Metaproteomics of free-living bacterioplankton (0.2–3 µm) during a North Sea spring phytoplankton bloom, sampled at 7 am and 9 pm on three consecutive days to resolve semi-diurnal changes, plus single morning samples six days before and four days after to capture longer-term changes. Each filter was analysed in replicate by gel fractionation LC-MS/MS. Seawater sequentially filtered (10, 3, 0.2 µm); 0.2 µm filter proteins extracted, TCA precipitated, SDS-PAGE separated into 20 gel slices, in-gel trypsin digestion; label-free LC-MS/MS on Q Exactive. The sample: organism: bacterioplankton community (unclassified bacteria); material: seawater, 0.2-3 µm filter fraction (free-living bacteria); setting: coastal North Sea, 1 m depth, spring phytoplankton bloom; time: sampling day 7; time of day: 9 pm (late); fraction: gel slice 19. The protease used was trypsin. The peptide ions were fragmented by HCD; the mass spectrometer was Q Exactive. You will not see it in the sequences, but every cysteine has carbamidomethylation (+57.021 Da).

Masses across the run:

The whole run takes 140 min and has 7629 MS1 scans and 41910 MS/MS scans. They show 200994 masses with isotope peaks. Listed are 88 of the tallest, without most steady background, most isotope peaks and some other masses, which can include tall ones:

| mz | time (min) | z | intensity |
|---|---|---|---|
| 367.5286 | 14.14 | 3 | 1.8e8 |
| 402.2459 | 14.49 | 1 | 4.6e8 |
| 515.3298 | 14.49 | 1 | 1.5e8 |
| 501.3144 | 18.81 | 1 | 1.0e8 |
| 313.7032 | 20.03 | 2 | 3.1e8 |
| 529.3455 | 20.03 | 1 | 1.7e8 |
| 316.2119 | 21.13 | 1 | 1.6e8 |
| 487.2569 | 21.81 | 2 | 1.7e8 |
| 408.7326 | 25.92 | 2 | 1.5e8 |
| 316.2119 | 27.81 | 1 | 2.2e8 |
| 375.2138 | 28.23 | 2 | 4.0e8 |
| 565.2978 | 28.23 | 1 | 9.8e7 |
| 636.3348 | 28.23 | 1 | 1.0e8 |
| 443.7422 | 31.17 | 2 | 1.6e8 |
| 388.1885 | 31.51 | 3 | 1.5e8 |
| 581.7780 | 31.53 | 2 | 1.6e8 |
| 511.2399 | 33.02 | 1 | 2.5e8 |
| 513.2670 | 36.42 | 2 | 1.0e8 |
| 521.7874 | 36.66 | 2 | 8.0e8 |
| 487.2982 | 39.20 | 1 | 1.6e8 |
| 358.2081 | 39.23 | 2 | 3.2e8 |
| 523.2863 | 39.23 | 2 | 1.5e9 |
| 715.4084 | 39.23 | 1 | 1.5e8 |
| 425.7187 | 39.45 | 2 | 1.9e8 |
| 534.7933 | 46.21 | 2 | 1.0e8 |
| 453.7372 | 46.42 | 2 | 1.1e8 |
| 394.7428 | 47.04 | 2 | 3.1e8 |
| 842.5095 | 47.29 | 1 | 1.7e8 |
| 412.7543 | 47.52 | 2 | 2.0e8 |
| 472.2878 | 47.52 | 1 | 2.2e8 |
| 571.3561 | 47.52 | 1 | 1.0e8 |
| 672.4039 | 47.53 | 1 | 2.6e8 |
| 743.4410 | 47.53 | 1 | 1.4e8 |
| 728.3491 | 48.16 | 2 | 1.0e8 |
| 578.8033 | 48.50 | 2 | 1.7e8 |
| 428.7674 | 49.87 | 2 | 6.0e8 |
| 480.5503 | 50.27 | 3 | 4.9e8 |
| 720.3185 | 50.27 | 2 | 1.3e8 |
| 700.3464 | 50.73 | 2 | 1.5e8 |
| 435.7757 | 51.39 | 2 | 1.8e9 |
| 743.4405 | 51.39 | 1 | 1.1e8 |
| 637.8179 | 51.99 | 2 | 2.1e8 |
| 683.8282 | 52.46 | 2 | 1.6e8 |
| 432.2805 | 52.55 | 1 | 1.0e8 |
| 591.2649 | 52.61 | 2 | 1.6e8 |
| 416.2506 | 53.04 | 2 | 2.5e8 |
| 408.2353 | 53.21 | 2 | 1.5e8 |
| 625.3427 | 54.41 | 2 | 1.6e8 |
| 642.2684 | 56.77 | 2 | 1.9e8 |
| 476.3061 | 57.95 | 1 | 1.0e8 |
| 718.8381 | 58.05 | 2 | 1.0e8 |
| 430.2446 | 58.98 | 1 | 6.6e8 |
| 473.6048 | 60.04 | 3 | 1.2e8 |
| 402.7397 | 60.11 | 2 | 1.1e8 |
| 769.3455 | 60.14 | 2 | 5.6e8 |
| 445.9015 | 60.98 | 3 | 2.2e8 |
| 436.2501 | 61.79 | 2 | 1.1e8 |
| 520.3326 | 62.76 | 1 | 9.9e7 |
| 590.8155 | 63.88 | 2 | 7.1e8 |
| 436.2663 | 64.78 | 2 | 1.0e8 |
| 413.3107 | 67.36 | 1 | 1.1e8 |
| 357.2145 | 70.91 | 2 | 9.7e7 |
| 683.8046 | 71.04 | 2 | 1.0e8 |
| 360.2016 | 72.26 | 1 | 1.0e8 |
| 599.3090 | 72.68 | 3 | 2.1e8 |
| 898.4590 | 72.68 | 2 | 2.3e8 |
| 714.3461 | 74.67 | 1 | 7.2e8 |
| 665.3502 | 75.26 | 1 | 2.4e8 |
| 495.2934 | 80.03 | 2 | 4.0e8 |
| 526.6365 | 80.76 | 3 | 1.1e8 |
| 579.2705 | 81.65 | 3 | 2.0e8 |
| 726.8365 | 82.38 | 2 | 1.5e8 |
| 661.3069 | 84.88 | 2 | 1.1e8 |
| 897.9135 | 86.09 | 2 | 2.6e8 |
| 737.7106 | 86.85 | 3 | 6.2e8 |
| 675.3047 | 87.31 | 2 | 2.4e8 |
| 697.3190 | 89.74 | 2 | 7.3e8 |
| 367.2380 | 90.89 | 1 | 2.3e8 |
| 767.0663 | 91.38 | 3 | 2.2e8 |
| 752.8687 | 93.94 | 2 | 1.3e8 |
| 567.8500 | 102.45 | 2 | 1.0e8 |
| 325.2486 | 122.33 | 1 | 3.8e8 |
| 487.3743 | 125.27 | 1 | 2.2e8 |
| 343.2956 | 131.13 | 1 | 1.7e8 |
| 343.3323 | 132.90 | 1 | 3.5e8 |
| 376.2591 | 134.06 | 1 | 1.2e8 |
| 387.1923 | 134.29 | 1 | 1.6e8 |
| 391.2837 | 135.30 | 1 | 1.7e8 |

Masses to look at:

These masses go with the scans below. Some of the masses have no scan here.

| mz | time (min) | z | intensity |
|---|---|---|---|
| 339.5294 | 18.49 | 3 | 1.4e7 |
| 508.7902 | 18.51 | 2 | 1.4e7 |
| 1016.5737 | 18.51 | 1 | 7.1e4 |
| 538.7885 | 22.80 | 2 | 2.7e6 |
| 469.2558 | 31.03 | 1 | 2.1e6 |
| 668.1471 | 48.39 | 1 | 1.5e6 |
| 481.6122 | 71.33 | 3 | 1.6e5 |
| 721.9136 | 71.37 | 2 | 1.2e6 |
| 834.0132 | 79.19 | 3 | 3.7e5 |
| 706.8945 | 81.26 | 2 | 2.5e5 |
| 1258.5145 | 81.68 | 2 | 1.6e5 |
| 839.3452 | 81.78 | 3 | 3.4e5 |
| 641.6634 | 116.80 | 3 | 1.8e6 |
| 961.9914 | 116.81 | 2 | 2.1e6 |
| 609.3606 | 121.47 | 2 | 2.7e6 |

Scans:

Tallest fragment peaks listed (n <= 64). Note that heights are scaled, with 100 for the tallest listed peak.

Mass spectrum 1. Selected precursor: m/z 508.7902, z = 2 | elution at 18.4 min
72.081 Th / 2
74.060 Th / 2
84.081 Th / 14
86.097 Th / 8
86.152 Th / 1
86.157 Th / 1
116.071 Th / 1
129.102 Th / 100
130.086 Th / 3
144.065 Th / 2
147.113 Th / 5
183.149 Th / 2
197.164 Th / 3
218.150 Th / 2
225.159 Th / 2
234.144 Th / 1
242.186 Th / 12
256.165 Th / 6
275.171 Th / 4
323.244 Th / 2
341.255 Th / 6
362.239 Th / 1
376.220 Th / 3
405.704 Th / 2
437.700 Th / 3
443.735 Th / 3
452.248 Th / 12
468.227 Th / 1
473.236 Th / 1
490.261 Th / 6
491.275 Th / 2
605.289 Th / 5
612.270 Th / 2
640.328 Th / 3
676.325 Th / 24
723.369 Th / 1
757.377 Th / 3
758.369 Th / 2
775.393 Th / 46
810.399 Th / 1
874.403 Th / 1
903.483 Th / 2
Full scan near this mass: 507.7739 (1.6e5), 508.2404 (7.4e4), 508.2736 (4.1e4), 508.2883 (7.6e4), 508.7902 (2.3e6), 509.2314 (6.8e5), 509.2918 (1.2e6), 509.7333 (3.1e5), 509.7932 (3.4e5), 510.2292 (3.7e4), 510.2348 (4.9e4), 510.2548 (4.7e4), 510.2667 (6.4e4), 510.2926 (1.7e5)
What each peak is:
mz,ion
147.113,y1
218.150,y2
275.171,y3
376.220,y4
490.261,y5
605.289,y6
676.325,y7
775.393,y8
903.483,y9
452.248,y9(2+)
242.186,b2
341.255,b3
129.102,y1-H2O
130.086,y1-NH3
473.236,y5-NH3
757.377,y8-H2O
758.369,y8-NH3
443.735,y9-NH3(2+)
225.159,b2-NH3
323.244,b3-H2O
72.081,imm. V
74.060,imm. T
84.081,imm. K-NH3
86.097,imm. L/I
Rank 1: LKVADNTGAK
Confidence in the match: very high

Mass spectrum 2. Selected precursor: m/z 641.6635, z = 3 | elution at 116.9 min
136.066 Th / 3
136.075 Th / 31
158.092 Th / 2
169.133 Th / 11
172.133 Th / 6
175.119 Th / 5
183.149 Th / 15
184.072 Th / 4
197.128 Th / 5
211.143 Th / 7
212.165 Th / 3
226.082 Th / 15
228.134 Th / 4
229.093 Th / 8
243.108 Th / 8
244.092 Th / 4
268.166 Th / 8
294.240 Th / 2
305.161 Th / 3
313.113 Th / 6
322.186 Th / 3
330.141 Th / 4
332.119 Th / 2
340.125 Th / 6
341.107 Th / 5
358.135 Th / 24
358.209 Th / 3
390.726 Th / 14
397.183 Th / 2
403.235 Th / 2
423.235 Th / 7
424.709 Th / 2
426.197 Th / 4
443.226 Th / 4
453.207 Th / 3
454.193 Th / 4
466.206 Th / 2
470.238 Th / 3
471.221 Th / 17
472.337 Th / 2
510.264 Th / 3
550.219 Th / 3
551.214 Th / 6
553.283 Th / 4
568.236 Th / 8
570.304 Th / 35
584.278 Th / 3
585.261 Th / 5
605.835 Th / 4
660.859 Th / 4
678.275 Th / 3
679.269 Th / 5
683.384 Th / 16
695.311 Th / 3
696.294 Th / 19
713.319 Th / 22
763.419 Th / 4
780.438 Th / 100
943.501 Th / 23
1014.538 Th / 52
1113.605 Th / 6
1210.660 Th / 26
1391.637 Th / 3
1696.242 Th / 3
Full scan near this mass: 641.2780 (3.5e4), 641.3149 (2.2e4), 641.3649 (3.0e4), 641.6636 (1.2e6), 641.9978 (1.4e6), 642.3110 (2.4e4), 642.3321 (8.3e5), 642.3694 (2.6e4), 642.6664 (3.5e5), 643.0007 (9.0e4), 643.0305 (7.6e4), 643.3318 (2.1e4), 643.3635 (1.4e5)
What each peak is:
mz,ion
175.119,y1
322.186,y2
423.235,y3
570.304,y4
683.384,y5
780.438,y6
390.726,y6(2+)
943.501,y7
1014.538,y8
1113.605,y9
1210.660,y10
605.835,y10(2+)
244.092,b2
358.135,b3
471.221,b4
585.261,b5
713.319,b6
158.092,y1-NH3
305.161,y2-NH3
763.419,y6-NH3
660.859,y11-H2O(2+)
226.082,b2-H2O
340.125,b3-H2O
341.107,b3-NH3
453.207,b4-H2O
454.193,b4-NH3
568.236,b5-NH3
695.311,b6-H2O
696.294,b6-NH3
330.141,a3
443.226,a4
169.133,internal-PV-CO
183.149,internal-PI-CO
197.128,internal-PV
211.143,internal-PI
228.134,internal-NI
229.093,internal-NN
243.108,internal-NQ
268.166,internal-PVA
358.209,internal-PIF
470.238,internal-NINQ
136.075,imm. Y
Rank 1: [Acetyl]-SNNINQPVAYPIFTFR
Confidence in the match: very high

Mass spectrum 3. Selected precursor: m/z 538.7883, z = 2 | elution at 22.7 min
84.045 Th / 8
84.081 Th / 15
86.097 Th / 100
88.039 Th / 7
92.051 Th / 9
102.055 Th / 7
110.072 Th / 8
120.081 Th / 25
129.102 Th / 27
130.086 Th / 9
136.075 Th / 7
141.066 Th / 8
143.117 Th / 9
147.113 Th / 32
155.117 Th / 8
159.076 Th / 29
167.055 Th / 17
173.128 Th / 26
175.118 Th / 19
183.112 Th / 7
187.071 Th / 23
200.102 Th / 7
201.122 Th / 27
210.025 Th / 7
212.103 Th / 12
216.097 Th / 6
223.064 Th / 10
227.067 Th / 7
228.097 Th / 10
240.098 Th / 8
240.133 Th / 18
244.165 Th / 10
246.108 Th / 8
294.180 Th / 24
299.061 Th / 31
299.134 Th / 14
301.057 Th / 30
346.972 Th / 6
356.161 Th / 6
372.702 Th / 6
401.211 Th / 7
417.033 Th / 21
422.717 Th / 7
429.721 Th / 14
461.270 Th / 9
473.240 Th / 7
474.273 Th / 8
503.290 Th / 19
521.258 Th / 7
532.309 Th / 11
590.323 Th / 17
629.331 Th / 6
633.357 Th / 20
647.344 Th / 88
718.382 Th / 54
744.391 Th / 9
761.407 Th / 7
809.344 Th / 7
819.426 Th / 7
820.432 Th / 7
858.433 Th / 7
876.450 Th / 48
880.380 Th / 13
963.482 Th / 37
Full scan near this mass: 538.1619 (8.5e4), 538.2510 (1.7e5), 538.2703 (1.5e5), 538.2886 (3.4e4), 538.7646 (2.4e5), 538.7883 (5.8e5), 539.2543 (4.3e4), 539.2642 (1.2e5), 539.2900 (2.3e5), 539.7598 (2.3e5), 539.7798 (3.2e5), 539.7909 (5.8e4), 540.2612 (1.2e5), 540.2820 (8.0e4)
What each peak is:
mz,ion
175.118,y1
503.290,y5
590.323,y6
647.344,y7
718.382,y8
819.426,y9
876.450,y10
963.482,y11
201.122,b2
629.331,y7-H2O
401.211,y9-H2O(2+)
858.433,y10-H2O
429.721,y10-H2O(2+)
473.240,y11-H2O(2+)
183.112,b2-H2O
240.133,b3-H2O
173.128,a2
141.066,internal-GT-H2O
159.076,internal-GT
216.097,internal-AGS
228.097,internal-SGT-H2O
246.108,internal-SGT
86.097,imm. L/I
820.432,y9 isotope
Rank 1: LSGTAGSGATVR
Confidence in the match: very high

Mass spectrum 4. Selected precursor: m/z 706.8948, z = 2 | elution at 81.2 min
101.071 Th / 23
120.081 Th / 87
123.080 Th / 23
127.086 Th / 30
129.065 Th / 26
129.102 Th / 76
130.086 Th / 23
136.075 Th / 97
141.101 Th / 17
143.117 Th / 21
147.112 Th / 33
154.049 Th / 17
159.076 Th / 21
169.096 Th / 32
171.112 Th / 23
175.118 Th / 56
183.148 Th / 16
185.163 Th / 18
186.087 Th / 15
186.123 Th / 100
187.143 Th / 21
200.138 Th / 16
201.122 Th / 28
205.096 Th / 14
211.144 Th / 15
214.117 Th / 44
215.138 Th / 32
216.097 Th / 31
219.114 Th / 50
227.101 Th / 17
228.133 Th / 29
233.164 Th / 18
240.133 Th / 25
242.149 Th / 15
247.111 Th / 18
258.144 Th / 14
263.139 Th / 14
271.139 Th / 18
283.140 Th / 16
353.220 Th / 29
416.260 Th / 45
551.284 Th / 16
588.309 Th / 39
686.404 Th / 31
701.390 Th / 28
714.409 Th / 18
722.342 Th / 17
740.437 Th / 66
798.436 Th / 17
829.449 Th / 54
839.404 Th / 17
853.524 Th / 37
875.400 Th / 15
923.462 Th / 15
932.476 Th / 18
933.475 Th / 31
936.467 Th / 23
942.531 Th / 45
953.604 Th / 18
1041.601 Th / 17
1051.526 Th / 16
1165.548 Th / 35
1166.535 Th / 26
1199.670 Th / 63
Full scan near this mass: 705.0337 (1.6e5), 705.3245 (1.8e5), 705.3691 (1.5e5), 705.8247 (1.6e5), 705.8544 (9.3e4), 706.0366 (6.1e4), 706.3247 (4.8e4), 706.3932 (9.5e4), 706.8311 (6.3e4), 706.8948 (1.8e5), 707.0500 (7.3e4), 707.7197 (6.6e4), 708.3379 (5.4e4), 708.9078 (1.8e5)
What each peak is:
mz,ion
175.118,y1
416.260,y4
588.309,y6
701.390,y7
829.449,y8
942.531,y9
1041.601,y10
1199.670,y12
214.117,b2
271.139,b3
186.123,a2
240.133,internal-VGT-H2O
242.149,internal-GIA
258.144,internal-VGT
101.071,imm. Q
Rank 1: NVGTVLQIGDGIAR
Confidence in the match: very high

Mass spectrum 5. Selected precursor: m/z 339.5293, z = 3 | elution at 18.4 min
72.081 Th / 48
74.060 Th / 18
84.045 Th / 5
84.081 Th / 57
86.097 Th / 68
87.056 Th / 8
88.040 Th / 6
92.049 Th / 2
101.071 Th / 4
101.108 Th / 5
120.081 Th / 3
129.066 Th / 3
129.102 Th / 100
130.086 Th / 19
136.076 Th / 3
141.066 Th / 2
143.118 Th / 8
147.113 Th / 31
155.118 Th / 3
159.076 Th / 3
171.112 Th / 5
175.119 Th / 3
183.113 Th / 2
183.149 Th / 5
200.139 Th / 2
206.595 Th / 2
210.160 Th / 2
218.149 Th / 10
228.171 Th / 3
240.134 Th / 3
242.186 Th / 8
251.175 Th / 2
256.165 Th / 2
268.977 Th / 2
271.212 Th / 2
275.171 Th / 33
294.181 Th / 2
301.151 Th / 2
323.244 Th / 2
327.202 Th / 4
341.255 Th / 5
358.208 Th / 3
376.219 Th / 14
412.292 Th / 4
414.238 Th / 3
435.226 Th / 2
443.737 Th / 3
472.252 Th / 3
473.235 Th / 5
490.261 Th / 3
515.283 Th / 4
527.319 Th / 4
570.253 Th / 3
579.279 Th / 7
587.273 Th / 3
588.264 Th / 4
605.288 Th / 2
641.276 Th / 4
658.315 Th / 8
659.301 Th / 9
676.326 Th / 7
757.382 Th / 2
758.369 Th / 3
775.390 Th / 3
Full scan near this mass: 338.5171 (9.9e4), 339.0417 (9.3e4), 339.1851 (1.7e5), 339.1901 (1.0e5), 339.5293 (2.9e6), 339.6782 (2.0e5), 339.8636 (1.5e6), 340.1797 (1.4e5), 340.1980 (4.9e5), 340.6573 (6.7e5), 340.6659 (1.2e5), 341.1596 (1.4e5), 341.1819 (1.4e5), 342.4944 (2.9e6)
The same neutral mass as scan 1, at another charge and at about the same time. Recurring here: scan 1's y1, y2, y3, y4, y5, y6, y7 and y8.
What each peak is:
mz,ion
147.113,y1
74.060,y1(2+)
218.149,y2
275.171,y3
376.219,y4
490.261,y5
605.288,y6
676.326,y7
775.390,y8
242.186,b2
341.255,b3
412.292,b4
527.319,b5
129.102,y1-H2O
130.086,y1-NH3
200.139,y2-H2O
358.208,y4-H2O
472.252,y5-H2O
473.235,y5-NH3
587.273,y6-H2O
588.264,y6-NH3
658.315,y7-H2O
659.301,y7-NH3
757.382,y8-H2O
758.369,y8-NH3
443.737,y9-NH3(2+)
323.244,b3-H2O
101.071,internal-GA-CO
129.066,internal-GA
141.066,internal-TG-H2O
143.118,internal-VA-CO
159.076,internal-TG
171.112,internal-VA
228.171,internal-KV
72.081,imm. V
84.081,imm. K-NH3
86.097,imm. L/I
87.056,imm. N
88.040,imm. D
101.108,imm. K
Rank 1: LKVADNTGAK
Confidence in the match: very high

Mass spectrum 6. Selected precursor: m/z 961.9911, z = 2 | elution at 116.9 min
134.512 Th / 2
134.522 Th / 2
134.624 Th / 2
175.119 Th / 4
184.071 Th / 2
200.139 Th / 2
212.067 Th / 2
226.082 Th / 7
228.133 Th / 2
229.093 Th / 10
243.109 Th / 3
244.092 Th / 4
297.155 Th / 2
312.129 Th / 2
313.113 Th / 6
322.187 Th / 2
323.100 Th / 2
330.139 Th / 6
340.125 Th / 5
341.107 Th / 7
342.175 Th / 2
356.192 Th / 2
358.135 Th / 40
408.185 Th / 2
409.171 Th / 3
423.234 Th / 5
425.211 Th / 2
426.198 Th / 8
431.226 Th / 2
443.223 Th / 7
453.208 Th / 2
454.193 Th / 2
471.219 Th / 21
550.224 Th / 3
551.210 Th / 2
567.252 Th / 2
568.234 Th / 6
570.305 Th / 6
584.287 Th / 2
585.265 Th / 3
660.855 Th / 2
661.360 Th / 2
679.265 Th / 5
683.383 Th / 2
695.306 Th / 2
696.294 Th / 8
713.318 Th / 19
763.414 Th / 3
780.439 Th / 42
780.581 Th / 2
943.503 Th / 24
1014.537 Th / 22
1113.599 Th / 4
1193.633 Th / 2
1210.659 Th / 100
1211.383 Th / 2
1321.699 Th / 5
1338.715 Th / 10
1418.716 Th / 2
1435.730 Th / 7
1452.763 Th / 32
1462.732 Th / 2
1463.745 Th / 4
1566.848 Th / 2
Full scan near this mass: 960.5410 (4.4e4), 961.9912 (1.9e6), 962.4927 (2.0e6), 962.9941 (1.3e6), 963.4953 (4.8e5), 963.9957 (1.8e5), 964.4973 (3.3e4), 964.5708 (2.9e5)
The same neutral mass as scan 2, at another charge and at about the same time. The peaks in common include that scan's y3, y4, y5, y6, y7, y8, y9 and y10.
What each peak is:
mz,ion
175.119,y1
322.187,y2
423.234,y3
570.305,y4
683.383,y5
780.439,y6
943.503,y7
1014.537,y8
1113.599,y9
1210.659,y10
1338.715,y11
1452.763,y12
244.092,b2
358.135,b3
471.219,b4
585.265,b5
713.318,b6
763.414,y6-NH3
1193.633,y10-NH3
1321.699,y11-NH3
660.855,y11-H2O(2+)
1435.730,y12-NH3
226.082,b2-H2O
340.125,b3-H2O
341.107,b3-NH3
453.208,b4-H2O
454.193,b4-NH3
567.252,b5-H2O
568.234,b5-NH3
695.306,b6-H2O
696.294,b6-NH3
330.139,a3
443.223,a4
200.139,internal-NI-CO
228.133,internal-NI
229.093,internal-NN
243.109,internal-NQ
342.175,internal-NNI
356.192,internal-INQ
431.226,internal-PVAY
661.360,y11-H2O(2+) isotope
Rank 1: [Acetyl]-SNNINQPVAYPIFTFR
Confidence in the match: very high

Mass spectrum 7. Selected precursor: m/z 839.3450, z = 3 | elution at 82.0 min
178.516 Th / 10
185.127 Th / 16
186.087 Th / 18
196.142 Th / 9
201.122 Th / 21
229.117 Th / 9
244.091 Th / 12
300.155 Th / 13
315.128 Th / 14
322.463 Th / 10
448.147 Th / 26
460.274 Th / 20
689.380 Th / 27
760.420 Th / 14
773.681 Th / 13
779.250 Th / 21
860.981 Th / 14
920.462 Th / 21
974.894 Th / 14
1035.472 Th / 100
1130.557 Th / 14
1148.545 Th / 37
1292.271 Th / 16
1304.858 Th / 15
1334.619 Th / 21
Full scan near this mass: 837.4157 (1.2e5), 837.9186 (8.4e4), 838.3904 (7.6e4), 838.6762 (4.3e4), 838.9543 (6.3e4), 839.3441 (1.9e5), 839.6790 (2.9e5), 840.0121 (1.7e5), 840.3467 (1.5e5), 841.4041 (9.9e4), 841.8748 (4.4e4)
What each peak is:
mz,ion
460.274,y4
689.380,y6
760.420,y7
1035.472,y9
1334.619,y12
186.087,b2
448.147,b4
779.250,b7
185.127,internal-AI
201.122,internal-ID-CO
229.117,internal-ID
244.091,internal-QD
300.155,internal-DAI
315.128,internal-QDA
Rank 1: NADM[Oxidation]SEDM[Oxidation]QQDAIDCATQALEK
Confidence in the match: high

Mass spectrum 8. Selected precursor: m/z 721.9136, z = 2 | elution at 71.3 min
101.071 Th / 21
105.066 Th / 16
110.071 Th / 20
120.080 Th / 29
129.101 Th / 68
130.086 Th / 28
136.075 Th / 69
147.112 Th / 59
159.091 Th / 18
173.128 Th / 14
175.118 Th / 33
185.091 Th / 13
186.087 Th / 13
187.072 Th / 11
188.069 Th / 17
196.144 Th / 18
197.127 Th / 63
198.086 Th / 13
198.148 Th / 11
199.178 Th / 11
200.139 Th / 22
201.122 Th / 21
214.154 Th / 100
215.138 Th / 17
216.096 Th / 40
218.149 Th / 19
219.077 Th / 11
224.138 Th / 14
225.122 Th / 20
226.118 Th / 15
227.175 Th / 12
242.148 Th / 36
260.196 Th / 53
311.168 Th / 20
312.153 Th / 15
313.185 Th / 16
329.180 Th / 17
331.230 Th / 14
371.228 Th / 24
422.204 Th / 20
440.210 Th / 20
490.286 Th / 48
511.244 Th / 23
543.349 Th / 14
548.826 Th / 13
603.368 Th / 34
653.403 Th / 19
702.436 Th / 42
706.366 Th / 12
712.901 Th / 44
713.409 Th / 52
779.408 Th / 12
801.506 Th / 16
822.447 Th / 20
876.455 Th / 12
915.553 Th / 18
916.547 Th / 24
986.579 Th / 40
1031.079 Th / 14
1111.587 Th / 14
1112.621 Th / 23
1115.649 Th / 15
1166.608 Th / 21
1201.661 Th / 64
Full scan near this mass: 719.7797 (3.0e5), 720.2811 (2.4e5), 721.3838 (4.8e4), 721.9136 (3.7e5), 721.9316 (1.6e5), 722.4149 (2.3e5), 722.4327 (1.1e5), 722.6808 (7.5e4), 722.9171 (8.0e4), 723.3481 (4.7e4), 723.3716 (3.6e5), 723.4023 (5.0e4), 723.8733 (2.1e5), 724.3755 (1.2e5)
What each peak is:
mz,ion
147.112,y1
260.196,y2
490.286,y4
603.368,y5
702.436,y6
801.506,y7
915.553,y8
986.579,y9
1201.661,y11
242.148,b2
329.180,b3
129.101,y1-H2O
130.086,y1-NH3
371.228,y3-H2O
224.138,b2-H2O
225.122,b2-NH3
311.168,b3-H2O
312.153,b3-NH3
440.210,b4-NH3
511.244,b5-NH3
822.447,b8-H2O
1166.608,b11-NH3
101.071,a1
214.154,a2
712.901,precursor-H2O(2+)
173.128,internal-LS-CO
186.087,internal-AN
197.127,internal-IT-H2O
198.086,internal-SQ-H2O
201.122,internal-LS
215.138,internal-IT
216.096,internal-SQ
313.185,internal-NVV
713.409,precursor-H2O(2+) isotope
Rank 1: QLSQANVVITEIK
Confidence in the match: very high

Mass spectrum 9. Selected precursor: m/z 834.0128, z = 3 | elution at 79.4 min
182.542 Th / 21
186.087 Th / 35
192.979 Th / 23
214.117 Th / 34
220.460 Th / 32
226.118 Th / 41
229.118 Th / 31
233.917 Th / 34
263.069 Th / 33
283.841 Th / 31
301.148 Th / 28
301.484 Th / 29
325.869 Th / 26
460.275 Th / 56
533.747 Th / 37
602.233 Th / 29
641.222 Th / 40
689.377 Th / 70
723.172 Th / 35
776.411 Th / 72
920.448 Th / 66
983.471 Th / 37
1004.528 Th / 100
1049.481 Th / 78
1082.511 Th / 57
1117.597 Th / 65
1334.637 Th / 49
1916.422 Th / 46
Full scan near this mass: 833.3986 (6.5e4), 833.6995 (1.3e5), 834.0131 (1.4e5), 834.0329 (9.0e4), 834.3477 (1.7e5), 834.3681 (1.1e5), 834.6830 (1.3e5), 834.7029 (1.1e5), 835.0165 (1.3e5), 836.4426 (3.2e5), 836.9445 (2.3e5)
What each peak is:
mz,ion
460.275,y4
689.377,y6
920.448,y8
186.087,b2
301.148,internal-ATQ
Rank 1: NADM[Oxidation]SEDMQQDAIDCATQALEK
Confidence in the match: very low
Lower-ranked matches: NADMSEDM[Oxidation]QQDAIDCATQALEK (very low)

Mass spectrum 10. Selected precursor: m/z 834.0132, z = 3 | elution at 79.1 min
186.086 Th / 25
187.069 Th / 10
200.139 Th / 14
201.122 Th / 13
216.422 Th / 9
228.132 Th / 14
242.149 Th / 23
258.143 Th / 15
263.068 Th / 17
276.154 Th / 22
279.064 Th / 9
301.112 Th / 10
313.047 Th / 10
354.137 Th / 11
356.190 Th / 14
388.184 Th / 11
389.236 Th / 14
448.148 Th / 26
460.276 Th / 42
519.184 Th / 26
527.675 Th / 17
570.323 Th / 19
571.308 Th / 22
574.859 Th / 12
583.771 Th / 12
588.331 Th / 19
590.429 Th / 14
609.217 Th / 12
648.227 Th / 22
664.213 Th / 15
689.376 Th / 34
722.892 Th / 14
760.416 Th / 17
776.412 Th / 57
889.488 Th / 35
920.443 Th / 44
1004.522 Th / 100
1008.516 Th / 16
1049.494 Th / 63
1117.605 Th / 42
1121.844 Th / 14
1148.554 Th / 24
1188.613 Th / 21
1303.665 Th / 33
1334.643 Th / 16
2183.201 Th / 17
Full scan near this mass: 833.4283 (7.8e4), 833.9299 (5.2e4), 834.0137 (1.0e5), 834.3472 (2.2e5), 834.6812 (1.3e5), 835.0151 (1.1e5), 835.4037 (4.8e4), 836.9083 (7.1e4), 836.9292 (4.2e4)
Against scan 7, this peptide measures about 16.00 Da lighter. The peaks in common include that scan's b2, y4, y6 and y7.
What each peak is:
mz,ion
276.154,y2
389.236,y3
460.276,y4
588.331,y5
689.376,y6
760.416,y7
920.443,y8
1148.554,y10
186.086,b2
301.112,b3
519.184,b5
648.227,b6
258.143,y2-H2O
570.323,y5-H2O
571.308,y5-NH3
448.148,internal-DCAT
Rank 1: NADMSEDM[Oxidation]QQDAIDCATQALEK
Confidence in the match: low
Lower-ranked matches: NADM[Oxidation]SEDMQQDAIDCATQALEK (low)

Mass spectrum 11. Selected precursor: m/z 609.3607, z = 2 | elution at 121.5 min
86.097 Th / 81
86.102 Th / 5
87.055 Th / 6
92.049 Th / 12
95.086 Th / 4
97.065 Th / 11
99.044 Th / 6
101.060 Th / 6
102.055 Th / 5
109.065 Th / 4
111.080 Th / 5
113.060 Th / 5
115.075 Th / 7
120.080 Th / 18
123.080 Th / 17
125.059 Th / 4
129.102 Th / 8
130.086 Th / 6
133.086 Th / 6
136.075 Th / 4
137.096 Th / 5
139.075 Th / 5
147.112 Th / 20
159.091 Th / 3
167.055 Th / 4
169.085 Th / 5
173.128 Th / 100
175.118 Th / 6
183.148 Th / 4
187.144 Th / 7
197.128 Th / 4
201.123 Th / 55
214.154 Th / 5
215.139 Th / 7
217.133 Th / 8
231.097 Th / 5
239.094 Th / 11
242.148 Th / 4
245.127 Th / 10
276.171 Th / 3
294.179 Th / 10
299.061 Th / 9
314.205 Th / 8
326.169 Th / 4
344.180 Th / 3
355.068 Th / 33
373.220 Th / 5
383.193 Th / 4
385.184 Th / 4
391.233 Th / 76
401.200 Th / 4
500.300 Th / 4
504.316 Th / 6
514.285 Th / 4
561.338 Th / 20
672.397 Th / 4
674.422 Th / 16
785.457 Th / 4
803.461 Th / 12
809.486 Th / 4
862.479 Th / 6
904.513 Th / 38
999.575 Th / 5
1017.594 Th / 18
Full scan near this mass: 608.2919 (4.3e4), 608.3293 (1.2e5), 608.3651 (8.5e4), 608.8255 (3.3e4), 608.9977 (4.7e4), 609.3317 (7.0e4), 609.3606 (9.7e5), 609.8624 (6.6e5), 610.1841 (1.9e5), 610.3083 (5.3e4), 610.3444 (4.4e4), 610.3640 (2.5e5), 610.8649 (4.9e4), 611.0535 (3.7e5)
What each peak is:
mz,ion
147.112,y1
294.179,y2
391.233,y3
504.316,y4
561.338,y5
674.422,y6
803.461,y7
904.513,y8
1017.594,y9
201.123,b2
314.205,b3
129.102,y1-H2O
130.086,y1-NH3
276.171,y2-H2O
373.220,y3-H2O
785.457,y7-H2O
999.575,y9-H2O
500.300,y9-H2O(2+)
173.128,a2
187.144,internal-LT-CO
197.128,internal-LT-H2O
215.139,internal-LT
217.133,internal-PF-CO
231.097,internal-TE
245.127,internal-PF
326.169,internal-LTE-H2O
344.180,internal-LTE
401.200,internal-TELG
86.097,imm. L/I
102.055,imm. E
120.080,imm. F
Rank 1: SLLTELGLPFK
Confidence in the match: very high

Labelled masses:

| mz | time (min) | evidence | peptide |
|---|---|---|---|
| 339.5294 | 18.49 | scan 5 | LKVADNTGAK |
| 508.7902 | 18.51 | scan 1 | LKVADNTGAK |
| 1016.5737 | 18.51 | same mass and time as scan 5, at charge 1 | LKVADNTGAK |
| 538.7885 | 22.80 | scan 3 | LSGTAGSGATVR |
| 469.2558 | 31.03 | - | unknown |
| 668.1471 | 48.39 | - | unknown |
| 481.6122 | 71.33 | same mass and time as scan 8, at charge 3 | QLSQANVVITEIK |
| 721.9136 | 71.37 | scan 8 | QLSQANVVITEIK |
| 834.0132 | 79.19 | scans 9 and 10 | NADMSEDM[Oxidation]QQDAIDCATQALEK (site uncertain) |
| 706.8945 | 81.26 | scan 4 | NVGTVLQIGDGIAR |
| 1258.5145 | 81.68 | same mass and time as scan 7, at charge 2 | NADM[Oxidation]SEDM[Oxidation]QQDAIDCATQALEK |
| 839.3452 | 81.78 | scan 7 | NADM[Oxidation]SEDM[Oxidation]QQDAIDCATQALEK |
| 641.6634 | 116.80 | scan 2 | [Acetyl]-SNNINQPVAYPIFTFR |
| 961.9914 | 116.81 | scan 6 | [Acetyl]-SNNINQPVAYPIFTFR |
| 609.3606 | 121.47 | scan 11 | SLLTELGLPFK |